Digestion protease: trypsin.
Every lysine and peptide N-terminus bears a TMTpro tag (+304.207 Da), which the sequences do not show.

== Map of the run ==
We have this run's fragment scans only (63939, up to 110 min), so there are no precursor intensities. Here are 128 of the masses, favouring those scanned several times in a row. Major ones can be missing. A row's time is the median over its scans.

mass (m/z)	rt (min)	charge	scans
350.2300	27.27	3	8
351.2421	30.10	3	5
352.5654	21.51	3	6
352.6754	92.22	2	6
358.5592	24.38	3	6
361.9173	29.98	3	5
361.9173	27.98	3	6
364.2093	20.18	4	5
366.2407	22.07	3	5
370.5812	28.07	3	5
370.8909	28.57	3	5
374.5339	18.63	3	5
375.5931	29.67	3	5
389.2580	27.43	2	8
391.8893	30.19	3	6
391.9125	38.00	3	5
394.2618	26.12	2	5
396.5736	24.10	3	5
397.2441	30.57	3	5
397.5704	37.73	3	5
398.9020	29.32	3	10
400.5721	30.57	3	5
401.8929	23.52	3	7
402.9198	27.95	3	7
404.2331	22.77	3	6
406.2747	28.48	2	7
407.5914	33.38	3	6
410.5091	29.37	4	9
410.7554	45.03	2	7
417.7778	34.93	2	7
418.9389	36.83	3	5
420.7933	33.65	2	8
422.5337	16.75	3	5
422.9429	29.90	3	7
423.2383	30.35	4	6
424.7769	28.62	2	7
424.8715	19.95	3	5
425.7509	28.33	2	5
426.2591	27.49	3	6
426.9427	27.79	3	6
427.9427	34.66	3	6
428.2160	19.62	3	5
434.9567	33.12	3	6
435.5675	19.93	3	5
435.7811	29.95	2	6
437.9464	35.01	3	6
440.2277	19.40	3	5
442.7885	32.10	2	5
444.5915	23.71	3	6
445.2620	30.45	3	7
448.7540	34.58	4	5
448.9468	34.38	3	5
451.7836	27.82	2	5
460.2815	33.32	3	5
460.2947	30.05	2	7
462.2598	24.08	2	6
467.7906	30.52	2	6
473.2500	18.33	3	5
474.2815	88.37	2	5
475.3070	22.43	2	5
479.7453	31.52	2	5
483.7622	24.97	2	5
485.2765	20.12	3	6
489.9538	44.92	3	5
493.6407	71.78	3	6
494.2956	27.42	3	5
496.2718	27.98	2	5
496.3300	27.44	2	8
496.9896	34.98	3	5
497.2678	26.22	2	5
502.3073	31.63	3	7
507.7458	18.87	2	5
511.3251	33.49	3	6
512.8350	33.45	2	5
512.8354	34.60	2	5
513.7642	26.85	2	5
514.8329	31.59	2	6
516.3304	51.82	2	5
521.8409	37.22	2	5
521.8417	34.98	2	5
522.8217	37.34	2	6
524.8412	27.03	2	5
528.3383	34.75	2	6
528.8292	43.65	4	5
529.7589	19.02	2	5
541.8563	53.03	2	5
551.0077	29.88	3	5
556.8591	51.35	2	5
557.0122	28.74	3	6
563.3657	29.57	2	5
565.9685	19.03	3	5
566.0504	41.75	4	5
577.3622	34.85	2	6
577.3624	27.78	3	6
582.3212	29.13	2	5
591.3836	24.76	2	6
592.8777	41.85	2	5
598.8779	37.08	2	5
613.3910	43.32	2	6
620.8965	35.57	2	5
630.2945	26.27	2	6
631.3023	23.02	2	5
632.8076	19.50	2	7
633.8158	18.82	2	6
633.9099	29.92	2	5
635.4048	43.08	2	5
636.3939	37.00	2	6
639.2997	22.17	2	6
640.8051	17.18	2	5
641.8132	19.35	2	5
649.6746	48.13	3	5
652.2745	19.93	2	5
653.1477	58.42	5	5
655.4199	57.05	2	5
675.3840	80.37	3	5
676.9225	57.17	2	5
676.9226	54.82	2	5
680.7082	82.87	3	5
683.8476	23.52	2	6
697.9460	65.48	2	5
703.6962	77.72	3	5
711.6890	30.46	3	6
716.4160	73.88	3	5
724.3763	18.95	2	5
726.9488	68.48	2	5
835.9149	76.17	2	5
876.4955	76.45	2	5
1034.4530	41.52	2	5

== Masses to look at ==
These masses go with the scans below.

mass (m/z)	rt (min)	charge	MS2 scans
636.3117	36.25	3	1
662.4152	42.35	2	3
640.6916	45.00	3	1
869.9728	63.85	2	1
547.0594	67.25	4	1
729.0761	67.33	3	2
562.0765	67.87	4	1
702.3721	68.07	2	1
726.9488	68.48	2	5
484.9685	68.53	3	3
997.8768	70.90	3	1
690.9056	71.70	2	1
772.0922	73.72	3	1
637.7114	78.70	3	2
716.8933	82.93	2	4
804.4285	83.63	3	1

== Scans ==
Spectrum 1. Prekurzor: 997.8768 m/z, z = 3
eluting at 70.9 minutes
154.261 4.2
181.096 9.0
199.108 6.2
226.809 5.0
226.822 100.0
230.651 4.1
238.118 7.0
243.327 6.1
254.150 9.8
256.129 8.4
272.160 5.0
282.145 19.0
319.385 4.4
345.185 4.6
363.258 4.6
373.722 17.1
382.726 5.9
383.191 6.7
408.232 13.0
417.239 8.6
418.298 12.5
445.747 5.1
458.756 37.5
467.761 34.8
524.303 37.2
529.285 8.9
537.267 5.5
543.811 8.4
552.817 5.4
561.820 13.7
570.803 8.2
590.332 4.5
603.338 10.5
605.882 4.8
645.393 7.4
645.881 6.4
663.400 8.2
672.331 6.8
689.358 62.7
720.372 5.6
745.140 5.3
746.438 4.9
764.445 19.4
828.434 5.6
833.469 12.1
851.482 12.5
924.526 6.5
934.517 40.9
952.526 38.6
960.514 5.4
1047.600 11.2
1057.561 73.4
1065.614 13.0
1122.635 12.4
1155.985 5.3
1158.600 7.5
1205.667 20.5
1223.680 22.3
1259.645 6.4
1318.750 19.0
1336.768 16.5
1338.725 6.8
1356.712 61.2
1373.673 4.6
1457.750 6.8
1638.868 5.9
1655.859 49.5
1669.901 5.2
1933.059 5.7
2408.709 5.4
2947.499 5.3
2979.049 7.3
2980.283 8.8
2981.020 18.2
Assigned peaks: int PT-H2O (181.096), int PT (199.108), int TPG-H2O (238.118), int TIG-H2O (254.150), int TPG (256.129), int TIG (272.160), y7++ (345.185), b1 (418.298), y11++ (529.285), y12-H2O++ (570.803), b4-H2O (645.393), b4 (663.400), y7-NH3 (672.331), y7 (689.358), y15-H2O++ (720.372), b5-H2O (746.438), b5 (764.445), y17++ (828.434), b6-H2O (833.469), b6 (851.482), a7 (924.526), b7-H2O (934.517), b7 (952.526), y10 (960.514), b8-H2O (1047.600), y11 (1057.561), b8 (1065.614), b9 (1122.635), y12 (1158.600), b10-H2O (1205.667), b10 (1223.680), y13 (1259.645), b11-H2O (1318.750), b11 (1336.768), y14 (1356.712), y15 (1457.750), y17 (1655.859)
Proposed peptide: ISGTTSTIGTLPTTPTTPGTIPSGVSSR (secure, 99%)

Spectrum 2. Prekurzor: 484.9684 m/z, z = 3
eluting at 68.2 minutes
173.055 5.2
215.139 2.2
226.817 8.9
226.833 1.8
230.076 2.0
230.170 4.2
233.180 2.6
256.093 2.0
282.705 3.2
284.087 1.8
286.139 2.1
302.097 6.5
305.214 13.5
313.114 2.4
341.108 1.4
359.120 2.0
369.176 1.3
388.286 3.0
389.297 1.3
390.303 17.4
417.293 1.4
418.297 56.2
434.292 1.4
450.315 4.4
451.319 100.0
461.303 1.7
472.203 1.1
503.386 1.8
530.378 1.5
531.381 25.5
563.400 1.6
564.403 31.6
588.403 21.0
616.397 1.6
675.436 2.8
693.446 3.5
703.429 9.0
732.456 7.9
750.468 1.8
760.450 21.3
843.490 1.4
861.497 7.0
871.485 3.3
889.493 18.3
Assigned peaks: int GN[Deamidated] (173.055), int GN[Deamidated]G (230.076), y2++ (282.705), int N[Deamidated]GE-H2O (284.087), int LGN[Deamidated] (286.139), int N[Deamidated]GE (302.097), intact tag (305.214), int GN[Deamidated]GE (359.120), a1 (390.303), b1 (418.297), y1-NH3 (434.292), y1 (451.319), a2 (503.386), b2 (531.381), y2 (564.403), b3 (588.403), y3-H2O (675.436), y3 (693.446), b4 (703.429), y4-H2O (732.456), y4 (750.468), b5 (760.450), a6 (861.497), b6-H2O (871.485), b6 (889.493)
Proposed peptide: ILGN[Deamidated]GELK (secure, 99%)

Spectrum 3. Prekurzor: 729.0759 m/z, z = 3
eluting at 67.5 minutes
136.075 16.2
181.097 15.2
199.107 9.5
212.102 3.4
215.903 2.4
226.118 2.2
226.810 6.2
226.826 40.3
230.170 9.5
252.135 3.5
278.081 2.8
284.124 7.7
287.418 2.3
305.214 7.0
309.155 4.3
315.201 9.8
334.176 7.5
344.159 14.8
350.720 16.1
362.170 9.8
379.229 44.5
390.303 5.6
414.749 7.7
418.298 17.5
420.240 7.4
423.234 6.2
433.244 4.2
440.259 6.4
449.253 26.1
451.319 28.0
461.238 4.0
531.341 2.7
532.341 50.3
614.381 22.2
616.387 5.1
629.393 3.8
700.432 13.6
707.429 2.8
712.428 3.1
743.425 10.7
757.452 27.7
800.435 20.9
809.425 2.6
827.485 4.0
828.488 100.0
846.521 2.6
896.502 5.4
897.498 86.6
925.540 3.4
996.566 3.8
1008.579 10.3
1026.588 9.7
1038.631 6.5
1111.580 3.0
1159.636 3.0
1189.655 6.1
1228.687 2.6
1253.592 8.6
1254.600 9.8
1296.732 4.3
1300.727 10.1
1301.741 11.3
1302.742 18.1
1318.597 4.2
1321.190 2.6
Assigned peaks: Imm-Y (136.075), int PT-H2O (181.097), int PT (199.107), int NP (212.102), int PAG (226.118), int PGE (284.124), intact tag (305.214), int PTY-H2O (344.159), int PTY (362.170), a1 (390.303), b1 (418.298), y5++ (449.253), y1 (451.319), int PTYV (461.238), b2 (532.341), y2 (614.381), b3 (629.393), b4 (700.432), y3 (743.425), b5 (757.452), b6 (828.488), y5 (897.498), b7 (925.540), y6 (996.566), b8-H2O (1008.579), b8 (1026.588), y7 (1159.636), b9 (1189.655)
Proposed peptide: INPAGAPTYVPGEYK (secure, 99%)

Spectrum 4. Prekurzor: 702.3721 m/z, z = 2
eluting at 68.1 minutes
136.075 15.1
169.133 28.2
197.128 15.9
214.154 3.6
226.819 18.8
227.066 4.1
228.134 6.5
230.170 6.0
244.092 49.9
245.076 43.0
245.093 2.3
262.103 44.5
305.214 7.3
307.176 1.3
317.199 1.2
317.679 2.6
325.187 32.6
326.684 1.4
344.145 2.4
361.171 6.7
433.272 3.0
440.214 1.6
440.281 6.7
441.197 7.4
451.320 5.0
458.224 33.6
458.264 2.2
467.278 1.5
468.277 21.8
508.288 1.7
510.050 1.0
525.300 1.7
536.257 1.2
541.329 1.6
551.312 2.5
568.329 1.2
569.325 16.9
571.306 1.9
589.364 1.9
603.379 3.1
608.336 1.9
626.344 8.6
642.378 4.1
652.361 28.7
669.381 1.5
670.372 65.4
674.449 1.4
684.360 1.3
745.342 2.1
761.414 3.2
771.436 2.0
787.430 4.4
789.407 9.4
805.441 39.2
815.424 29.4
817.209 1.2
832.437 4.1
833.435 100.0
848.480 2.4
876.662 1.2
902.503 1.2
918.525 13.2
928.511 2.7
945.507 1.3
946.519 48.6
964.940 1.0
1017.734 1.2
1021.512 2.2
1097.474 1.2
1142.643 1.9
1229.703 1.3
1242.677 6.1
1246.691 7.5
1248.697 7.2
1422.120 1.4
Assigned peaks: Imm-Y (136.075), int PV-CO (169.133), int PV (197.128), int VQ (228.134), y2-H2O (244.092), y2-NH3 (245.076), y2 (262.103), intact tag (305.214), int PVQ (325.187), y3-NH3 (344.145), y3 (361.171), y4-H2O (440.214), a1 (440.281), y4-NH3 (441.197), y4 (458.224), b1 (468.277), a2 (541.329), b2-H2O (551.312), b2 (569.325), y5 (571.306), a3 (642.378), b3-H2O (652.361), b3 (670.372), a4 (805.441), b4-H2O (815.424), b4 (833.435), a5 (918.525), b5-H2O (928.511), b5 (946.519), b7 (1142.643)
Proposed peptide: YTTYIPVQD (secure, 99%)

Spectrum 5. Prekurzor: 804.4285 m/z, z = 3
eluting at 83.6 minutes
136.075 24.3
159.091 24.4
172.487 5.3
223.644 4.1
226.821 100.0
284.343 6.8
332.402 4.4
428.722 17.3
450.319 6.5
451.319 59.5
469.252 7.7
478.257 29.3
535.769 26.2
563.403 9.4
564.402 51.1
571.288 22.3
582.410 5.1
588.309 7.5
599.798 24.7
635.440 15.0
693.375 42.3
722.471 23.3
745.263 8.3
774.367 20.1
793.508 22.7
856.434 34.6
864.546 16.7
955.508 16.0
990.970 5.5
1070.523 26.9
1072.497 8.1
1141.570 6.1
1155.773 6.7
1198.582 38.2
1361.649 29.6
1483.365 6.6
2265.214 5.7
Assigned peaks: Imm-Y (136.075), Imm-W (159.091), y1 (451.319), y2 (564.402), y3 (635.440), b4 (693.375), y4 (722.471), y5 (793.508), b5 (856.434), y6 (864.546), b6 (955.508), b7 (1070.523), b8 (1141.570), b9 (1198.582), b10 (1361.649)
Proposed peptide: TTADYVDAGYWAASAIK (secure, 99%)

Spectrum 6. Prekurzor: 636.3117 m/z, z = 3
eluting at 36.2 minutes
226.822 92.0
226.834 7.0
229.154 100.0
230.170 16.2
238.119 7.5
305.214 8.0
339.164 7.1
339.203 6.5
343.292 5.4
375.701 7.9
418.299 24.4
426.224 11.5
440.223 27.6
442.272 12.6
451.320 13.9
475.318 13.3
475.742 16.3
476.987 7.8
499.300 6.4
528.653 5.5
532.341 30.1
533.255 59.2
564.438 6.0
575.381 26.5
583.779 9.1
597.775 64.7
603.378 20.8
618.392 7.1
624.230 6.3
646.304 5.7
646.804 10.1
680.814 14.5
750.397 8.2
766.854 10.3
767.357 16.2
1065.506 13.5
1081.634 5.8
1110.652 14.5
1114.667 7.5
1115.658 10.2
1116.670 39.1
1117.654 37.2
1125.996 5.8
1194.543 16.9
Assigned peaks: y2 (229.154), intact tag (305.214), y3-H2O (339.203), b4++ (375.701), b5++ (440.223), b1 (442.272), b6++ (475.742), b2 (499.300), b7++ (533.255), b8++ (597.775), b9++ (646.304), b10-H2O++ (680.814), b4 (750.397), b12-H2O++ (766.854), b12-H2O++ isotope (767.357), b7 (1065.506), b8 (1194.543)
Proposed peptide: HGHNEADEPSATQPL (secure, 99%)

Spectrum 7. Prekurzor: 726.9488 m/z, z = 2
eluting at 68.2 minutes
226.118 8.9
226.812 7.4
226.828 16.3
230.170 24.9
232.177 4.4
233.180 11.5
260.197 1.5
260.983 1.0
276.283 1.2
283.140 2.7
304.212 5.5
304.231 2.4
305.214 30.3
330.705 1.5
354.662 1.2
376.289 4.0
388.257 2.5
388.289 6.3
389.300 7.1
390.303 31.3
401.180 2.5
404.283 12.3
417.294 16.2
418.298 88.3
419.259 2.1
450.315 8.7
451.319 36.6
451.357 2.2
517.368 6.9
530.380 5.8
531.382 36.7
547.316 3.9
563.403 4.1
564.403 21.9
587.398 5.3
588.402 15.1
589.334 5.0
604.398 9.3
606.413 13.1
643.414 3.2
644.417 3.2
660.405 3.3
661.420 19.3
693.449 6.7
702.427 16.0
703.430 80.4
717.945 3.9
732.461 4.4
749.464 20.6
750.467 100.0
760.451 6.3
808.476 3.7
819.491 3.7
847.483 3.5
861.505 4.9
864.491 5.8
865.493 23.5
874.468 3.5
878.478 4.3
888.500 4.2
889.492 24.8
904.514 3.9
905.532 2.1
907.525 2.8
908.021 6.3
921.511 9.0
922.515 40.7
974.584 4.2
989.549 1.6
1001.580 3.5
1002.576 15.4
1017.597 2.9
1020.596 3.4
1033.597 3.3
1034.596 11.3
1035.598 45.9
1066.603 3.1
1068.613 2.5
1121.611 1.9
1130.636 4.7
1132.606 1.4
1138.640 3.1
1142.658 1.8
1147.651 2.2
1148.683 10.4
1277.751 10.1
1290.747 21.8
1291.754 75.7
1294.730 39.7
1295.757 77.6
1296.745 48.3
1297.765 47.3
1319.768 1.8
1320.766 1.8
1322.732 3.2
Same neutral mass as scan 2, at another charge and at about the same time. Shared peaks include scan 2's b3, b4, b5, b6, y1, y2, y3 and y4.
Assigned peaks: intact tag (305.214), a1 (390.303), b1 (418.298), y1 (451.319), b2 (531.382), y2 (564.403), b3 (588.402), y3 (693.449), b4 (703.430), p-H2O++ (717.945), y4-H2O (732.461), y4 (750.467), b5 (760.451), y5-H2O (847.483), y5 (865.493), b6 (889.492), y6 (922.515), a7 (974.584), b7 (1002.576), y7-H2O (1017.597), y7 (1035.598)
Proposed peptide: ILGN[Deamidated]GELK (secure, 99%)

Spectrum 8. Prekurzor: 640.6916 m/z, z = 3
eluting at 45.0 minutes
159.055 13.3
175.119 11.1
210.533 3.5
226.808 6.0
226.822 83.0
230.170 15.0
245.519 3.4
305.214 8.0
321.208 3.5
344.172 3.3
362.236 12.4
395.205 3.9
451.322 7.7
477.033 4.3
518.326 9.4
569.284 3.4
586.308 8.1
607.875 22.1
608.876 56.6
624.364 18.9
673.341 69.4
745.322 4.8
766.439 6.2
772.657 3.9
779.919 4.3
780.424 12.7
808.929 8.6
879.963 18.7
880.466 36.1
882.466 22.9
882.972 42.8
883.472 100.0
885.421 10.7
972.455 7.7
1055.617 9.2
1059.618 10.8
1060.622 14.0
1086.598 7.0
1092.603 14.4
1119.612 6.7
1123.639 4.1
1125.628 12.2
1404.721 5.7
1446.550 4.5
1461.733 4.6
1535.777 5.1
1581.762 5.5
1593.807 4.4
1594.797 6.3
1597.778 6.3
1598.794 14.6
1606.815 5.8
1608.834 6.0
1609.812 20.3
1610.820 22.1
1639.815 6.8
Assigned peaks: y1 (175.119), intact tag (305.214), y2-NH3 (344.172), b1 (362.236), b5++ (518.326), y4-NH3 (569.284), y4 (586.308), b7++ (624.364), y5 (673.341), y11++ (779.919), y7 (885.421), y8 (972.455)
Proposed peptide: GPGKSPDSPQWR (secure, 99%)

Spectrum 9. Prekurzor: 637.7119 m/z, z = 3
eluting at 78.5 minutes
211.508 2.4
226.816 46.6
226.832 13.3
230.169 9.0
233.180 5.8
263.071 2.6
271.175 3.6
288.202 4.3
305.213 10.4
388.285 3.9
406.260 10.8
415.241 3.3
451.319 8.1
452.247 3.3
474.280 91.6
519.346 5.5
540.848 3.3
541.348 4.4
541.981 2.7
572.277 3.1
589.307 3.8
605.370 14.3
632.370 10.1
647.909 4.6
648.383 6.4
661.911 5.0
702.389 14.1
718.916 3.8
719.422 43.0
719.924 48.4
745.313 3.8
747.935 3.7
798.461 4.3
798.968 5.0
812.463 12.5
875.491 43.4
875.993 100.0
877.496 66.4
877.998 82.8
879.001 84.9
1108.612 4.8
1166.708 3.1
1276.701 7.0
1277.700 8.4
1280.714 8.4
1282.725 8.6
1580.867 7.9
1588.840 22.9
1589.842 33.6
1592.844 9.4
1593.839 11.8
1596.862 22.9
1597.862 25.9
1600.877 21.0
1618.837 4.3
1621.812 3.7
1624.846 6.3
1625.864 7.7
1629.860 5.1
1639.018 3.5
Assigned peaks: y2-NH3 (271.175), y2 (288.202), intact tag (305.213), b1 (406.260), y3 (474.280), b2 (519.346), b4++ (540.848), b4++ isotope (541.348), y4-NH3 (572.277), y4 (589.307), b5++ (605.370), y7++ (632.370), b3 (648.383), b6++ (661.911), y5 (702.389), b7++ (719.422), b7++ isotope (719.924), b8++ (812.463)
Proposed peptide: TLEKELDWIR (secure, 99%)

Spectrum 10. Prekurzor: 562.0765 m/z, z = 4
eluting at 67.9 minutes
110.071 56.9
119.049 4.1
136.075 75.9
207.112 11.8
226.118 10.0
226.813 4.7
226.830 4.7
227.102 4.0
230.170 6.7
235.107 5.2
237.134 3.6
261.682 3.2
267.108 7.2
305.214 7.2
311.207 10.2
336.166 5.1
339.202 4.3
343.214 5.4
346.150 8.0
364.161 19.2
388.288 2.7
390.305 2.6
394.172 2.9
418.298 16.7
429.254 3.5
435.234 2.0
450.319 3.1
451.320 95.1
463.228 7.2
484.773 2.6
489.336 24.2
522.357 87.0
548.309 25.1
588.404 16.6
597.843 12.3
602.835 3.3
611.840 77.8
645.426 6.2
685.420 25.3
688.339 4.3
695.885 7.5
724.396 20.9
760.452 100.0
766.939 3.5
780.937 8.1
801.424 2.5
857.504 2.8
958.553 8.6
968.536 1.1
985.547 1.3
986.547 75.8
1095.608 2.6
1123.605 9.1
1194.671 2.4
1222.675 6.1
Assigned peaks: Imm-H (110.071), Imm-Y (136.075), int YA-CO (207.112), int PAG (226.118), int PE (227.102), int YA (235.107), int HV (237.134), y2++ (261.682), int EH (267.108), intact tag (305.214), int PAGI (339.202), y3++ (343.214), int PEH-H2O (346.150), int PEH (364.161), a1 (390.305), b1 (418.298), y1 (451.320), int PEHV (463.228), b2 (489.336), y2 (522.357), b3 (588.404), b9-H2O++ (602.835), b9++ (611.840), b4 (645.426), y3 (685.420), b11++ (695.885), b12++ (724.396), b5 (760.452), b13++ (780.937), b6 (857.504), a7 (958.553), b7-H2O (968.536), b7 (986.547), a8 (1095.608), b8 (1123.605), a9 (1194.671), b9 (1222.675)
Proposed peptide: LAVGDPEHVPAGIYAK (secure, 99%)

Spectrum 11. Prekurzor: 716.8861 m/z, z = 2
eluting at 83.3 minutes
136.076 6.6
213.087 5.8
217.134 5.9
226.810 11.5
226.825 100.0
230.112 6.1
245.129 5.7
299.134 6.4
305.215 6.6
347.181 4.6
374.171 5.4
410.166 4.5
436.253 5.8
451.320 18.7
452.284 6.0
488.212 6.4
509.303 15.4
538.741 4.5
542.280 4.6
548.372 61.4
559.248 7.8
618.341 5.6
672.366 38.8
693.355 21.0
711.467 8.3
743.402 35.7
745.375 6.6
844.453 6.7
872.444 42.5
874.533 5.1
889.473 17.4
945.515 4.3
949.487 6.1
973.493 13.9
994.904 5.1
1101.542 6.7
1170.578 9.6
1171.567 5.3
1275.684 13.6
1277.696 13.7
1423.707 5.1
Assigned peaks: Imm-Y (136.076), intact tag (305.215), b1 (452.284), b2 (509.303), b3 (672.366), b4 (743.402), a5 (844.453), b5 (872.444), b6 (973.493), b7 (1101.542), b8-H2O (1170.578), b8-NH3 (1171.567)
Proposed peptide: FGYAETQSLI (secure, 99%)

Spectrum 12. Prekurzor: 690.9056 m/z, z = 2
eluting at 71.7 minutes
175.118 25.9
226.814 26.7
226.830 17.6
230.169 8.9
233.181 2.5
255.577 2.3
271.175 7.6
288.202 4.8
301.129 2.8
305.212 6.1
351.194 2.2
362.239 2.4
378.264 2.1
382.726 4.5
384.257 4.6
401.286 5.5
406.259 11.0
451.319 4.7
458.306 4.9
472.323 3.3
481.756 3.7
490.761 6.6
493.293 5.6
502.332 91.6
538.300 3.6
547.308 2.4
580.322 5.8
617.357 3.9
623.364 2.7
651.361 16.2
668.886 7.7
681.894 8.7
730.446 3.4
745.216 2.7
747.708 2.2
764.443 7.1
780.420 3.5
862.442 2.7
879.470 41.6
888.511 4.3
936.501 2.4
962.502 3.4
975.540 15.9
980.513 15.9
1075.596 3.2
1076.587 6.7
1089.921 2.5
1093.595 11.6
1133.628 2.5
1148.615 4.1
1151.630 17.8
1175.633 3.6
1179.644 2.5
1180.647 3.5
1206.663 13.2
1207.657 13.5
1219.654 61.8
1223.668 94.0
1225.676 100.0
Assigned peaks: y1 (175.118), y2-NH3 (271.175), y2 (288.202), intact tag (305.212), a1 (378.264), y3-NH3 (384.257), y3 (401.286), b1 (406.259), b2 (493.293), y4 (502.332), b3 (580.322), y5 (617.357), a4 (623.364), b4 (651.361), p-H2O++ (681.894), y6 (730.446), b5 (764.443), b6 (879.470), y8 (888.511), b7-H2O (962.502), y9 (975.540), b7 (980.513), b8-H2O (1075.596), b8 (1093.595)
Proposed peptide: TSSALDTLLR (secure, 99%)

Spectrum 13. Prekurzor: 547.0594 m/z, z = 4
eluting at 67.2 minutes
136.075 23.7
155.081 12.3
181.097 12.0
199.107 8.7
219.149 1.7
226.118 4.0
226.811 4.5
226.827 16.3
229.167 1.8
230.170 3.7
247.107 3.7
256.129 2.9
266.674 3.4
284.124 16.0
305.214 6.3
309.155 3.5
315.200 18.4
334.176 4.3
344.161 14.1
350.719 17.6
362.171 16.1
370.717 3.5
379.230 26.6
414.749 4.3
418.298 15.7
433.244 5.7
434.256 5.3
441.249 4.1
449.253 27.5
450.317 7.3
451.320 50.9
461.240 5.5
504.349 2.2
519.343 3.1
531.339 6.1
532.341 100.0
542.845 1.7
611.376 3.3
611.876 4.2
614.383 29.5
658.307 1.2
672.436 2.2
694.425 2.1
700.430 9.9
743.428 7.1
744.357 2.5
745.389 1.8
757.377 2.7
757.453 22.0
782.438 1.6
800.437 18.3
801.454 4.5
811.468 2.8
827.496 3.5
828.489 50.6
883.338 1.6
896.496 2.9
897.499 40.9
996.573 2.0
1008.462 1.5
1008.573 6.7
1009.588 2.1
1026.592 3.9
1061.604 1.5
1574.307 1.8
The same neutral mass as scan 3, in a different charge state and at about the same time. Recurring here: scan 3's b6, b8, y1, y2, y3, y5, y5++ and y6.
Assigned peaks: Imm-Y (136.075), int PG (155.081), int PT-H2O (181.097), int PT (199.107), int PAG (226.118), int PGE (284.124), intact tag (305.214), int PTY-H2O (344.161), int PTY (362.171), b1 (418.298), y5++ (449.253), y1 (451.320), int PTYV (461.240), a2 (504.349), b2 (532.341), y2 (614.383), a4 (672.436), b4 (700.430), y3 (743.428), b5 (757.453), y4-H2O (782.438), b6-NH3 (811.468), b6 (828.489), y5 (897.499), y6 (996.573), b8-H2O (1008.573), b8 (1026.592)
Proposed peptide: INPAGAPTYVPGEYK (secure, 99%)

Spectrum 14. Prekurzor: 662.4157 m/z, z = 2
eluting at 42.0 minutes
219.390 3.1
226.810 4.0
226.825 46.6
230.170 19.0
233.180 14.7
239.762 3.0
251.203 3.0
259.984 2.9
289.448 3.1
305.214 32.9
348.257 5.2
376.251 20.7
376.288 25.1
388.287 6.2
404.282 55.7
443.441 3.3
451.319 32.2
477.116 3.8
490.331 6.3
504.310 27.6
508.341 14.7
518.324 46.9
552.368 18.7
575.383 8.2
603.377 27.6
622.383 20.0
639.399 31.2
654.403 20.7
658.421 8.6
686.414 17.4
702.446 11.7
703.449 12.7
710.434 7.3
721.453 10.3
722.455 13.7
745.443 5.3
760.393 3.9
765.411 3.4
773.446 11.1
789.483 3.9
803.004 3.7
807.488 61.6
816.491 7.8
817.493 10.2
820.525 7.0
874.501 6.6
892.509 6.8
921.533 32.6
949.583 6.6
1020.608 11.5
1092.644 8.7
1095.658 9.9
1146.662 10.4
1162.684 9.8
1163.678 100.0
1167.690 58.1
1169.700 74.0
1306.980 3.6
Assigned peaks: intact tag (305.214), a1 (348.257), b1 (376.251), y1 (451.319), y2-H2O (490.331), b2 (504.310), y2 (508.341), a3 (575.383), b3 (603.377), y3 (622.383), b4 (702.446), y4 (721.453), b5 (816.491), y5 (820.525)
Proposed peptide: AQVVNGK (secure, 99%)

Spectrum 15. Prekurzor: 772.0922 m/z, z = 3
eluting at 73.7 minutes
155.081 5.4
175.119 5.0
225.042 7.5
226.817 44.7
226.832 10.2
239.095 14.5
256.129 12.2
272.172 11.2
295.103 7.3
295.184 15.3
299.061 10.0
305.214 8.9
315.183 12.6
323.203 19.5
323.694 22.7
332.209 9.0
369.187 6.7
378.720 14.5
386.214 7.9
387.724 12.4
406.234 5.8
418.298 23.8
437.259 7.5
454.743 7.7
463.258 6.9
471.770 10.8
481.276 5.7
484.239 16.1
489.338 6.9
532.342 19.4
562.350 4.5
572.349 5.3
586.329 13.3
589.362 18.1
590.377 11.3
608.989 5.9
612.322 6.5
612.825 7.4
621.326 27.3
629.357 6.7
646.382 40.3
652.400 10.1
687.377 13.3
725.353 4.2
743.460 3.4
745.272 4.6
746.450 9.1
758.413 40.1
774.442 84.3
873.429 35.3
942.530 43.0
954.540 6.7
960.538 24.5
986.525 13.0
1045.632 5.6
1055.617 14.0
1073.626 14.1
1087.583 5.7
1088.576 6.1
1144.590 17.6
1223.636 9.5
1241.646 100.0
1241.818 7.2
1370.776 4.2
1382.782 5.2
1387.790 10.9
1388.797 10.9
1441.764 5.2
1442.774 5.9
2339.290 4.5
Assigned peaks: int PG (155.081), y1 (175.119), int PGT (256.129), y2 (272.172), intact tag (305.214), y3-NH3 (369.187), y3 (386.214), b1 (418.298), int PGTLD (484.239), b2 (532.342), y5 (586.329), b3 (589.362), y12-H2O++ (612.322), y12-H2O++ isotope (612.825), y12++ (621.326), b4-NH3 (629.357), b4 (646.382), y6 (687.377), a5 (746.450), y7 (758.413), b5 (774.442), b7-H2O (942.530), b7 (960.538), y9 (986.525), a8 (1045.632), b8-H2O (1055.617), b8 (1073.626), y11 (1144.590), y12-H2O (1223.636), y12 (1241.646), y14 (1441.764), y14 isotope (1442.774)
Proposed peptide: LNGGQVSLPGTLDATSINPR (secure, 99%)

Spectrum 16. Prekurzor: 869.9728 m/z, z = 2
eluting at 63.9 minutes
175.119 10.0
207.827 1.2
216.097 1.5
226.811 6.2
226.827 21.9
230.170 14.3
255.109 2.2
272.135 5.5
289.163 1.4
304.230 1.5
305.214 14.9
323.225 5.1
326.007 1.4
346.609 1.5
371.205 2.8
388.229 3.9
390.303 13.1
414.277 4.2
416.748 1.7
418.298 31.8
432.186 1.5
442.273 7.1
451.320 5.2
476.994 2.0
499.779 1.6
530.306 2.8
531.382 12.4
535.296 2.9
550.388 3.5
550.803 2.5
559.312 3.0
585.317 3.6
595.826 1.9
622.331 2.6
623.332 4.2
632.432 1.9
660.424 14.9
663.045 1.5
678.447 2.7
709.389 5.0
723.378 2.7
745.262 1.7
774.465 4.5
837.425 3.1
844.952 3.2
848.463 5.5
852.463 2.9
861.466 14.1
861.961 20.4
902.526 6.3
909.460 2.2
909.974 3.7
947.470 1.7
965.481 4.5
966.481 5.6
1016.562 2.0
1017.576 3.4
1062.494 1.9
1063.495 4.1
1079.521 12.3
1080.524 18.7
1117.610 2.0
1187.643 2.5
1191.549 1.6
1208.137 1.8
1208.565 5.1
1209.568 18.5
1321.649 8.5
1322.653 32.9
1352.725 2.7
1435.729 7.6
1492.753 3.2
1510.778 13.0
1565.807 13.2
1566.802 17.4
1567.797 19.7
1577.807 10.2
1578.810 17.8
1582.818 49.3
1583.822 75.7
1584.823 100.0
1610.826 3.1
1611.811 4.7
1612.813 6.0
Assigned peaks: y1 (175.119), y2-NH3 (272.135), y2 (289.163), intact tag (305.214), y3-NH3 (371.205), y3 (388.229), a1 (390.303), b1 (418.298), b2 (531.382), y4 (535.296), y5 (622.331), a3 (632.432), b3 (660.424), y6 (723.378), b4 (774.465), y7 (837.425), p-NH3++ (861.466), p-NH3++ isotope (861.961), b6 (902.526), y9-H2O (947.470), y9 (965.481), b7 (1016.562), y10-NH3 (1062.494), y10 (1079.521), b8 (1117.610), y11 (1208.565), y12 (1321.649)
Proposed peptide: LLENGANTSFVNR (secure, 99%)

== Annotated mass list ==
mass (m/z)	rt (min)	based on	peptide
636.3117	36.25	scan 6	HGHNEADEPSATQPL
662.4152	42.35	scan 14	AQVVNGK
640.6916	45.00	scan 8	GPGKSPDSPQWR
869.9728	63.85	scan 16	LLENGANTSFVNR
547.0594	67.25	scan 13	INPAGAPTYVPGEYK
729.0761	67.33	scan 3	INPAGAPTYVPGEYK
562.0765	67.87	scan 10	LAVGDPEHVPAGIYAK
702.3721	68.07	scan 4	YTTYIPVQD
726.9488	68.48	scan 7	ILGN[Deamidated]GELK
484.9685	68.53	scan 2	ILGN[Deamidated]GELK
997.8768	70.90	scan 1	ISGTTSTIGTLPTTPTTPGTIPSGVSSR
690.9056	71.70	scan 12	TSSALDTLLR
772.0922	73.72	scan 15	LNGGQVSLPGTLDATSINPR
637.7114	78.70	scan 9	TLEKELDWIR
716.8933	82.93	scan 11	FGYAETQSLI
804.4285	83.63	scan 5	TTADYVDAGYWAASAIK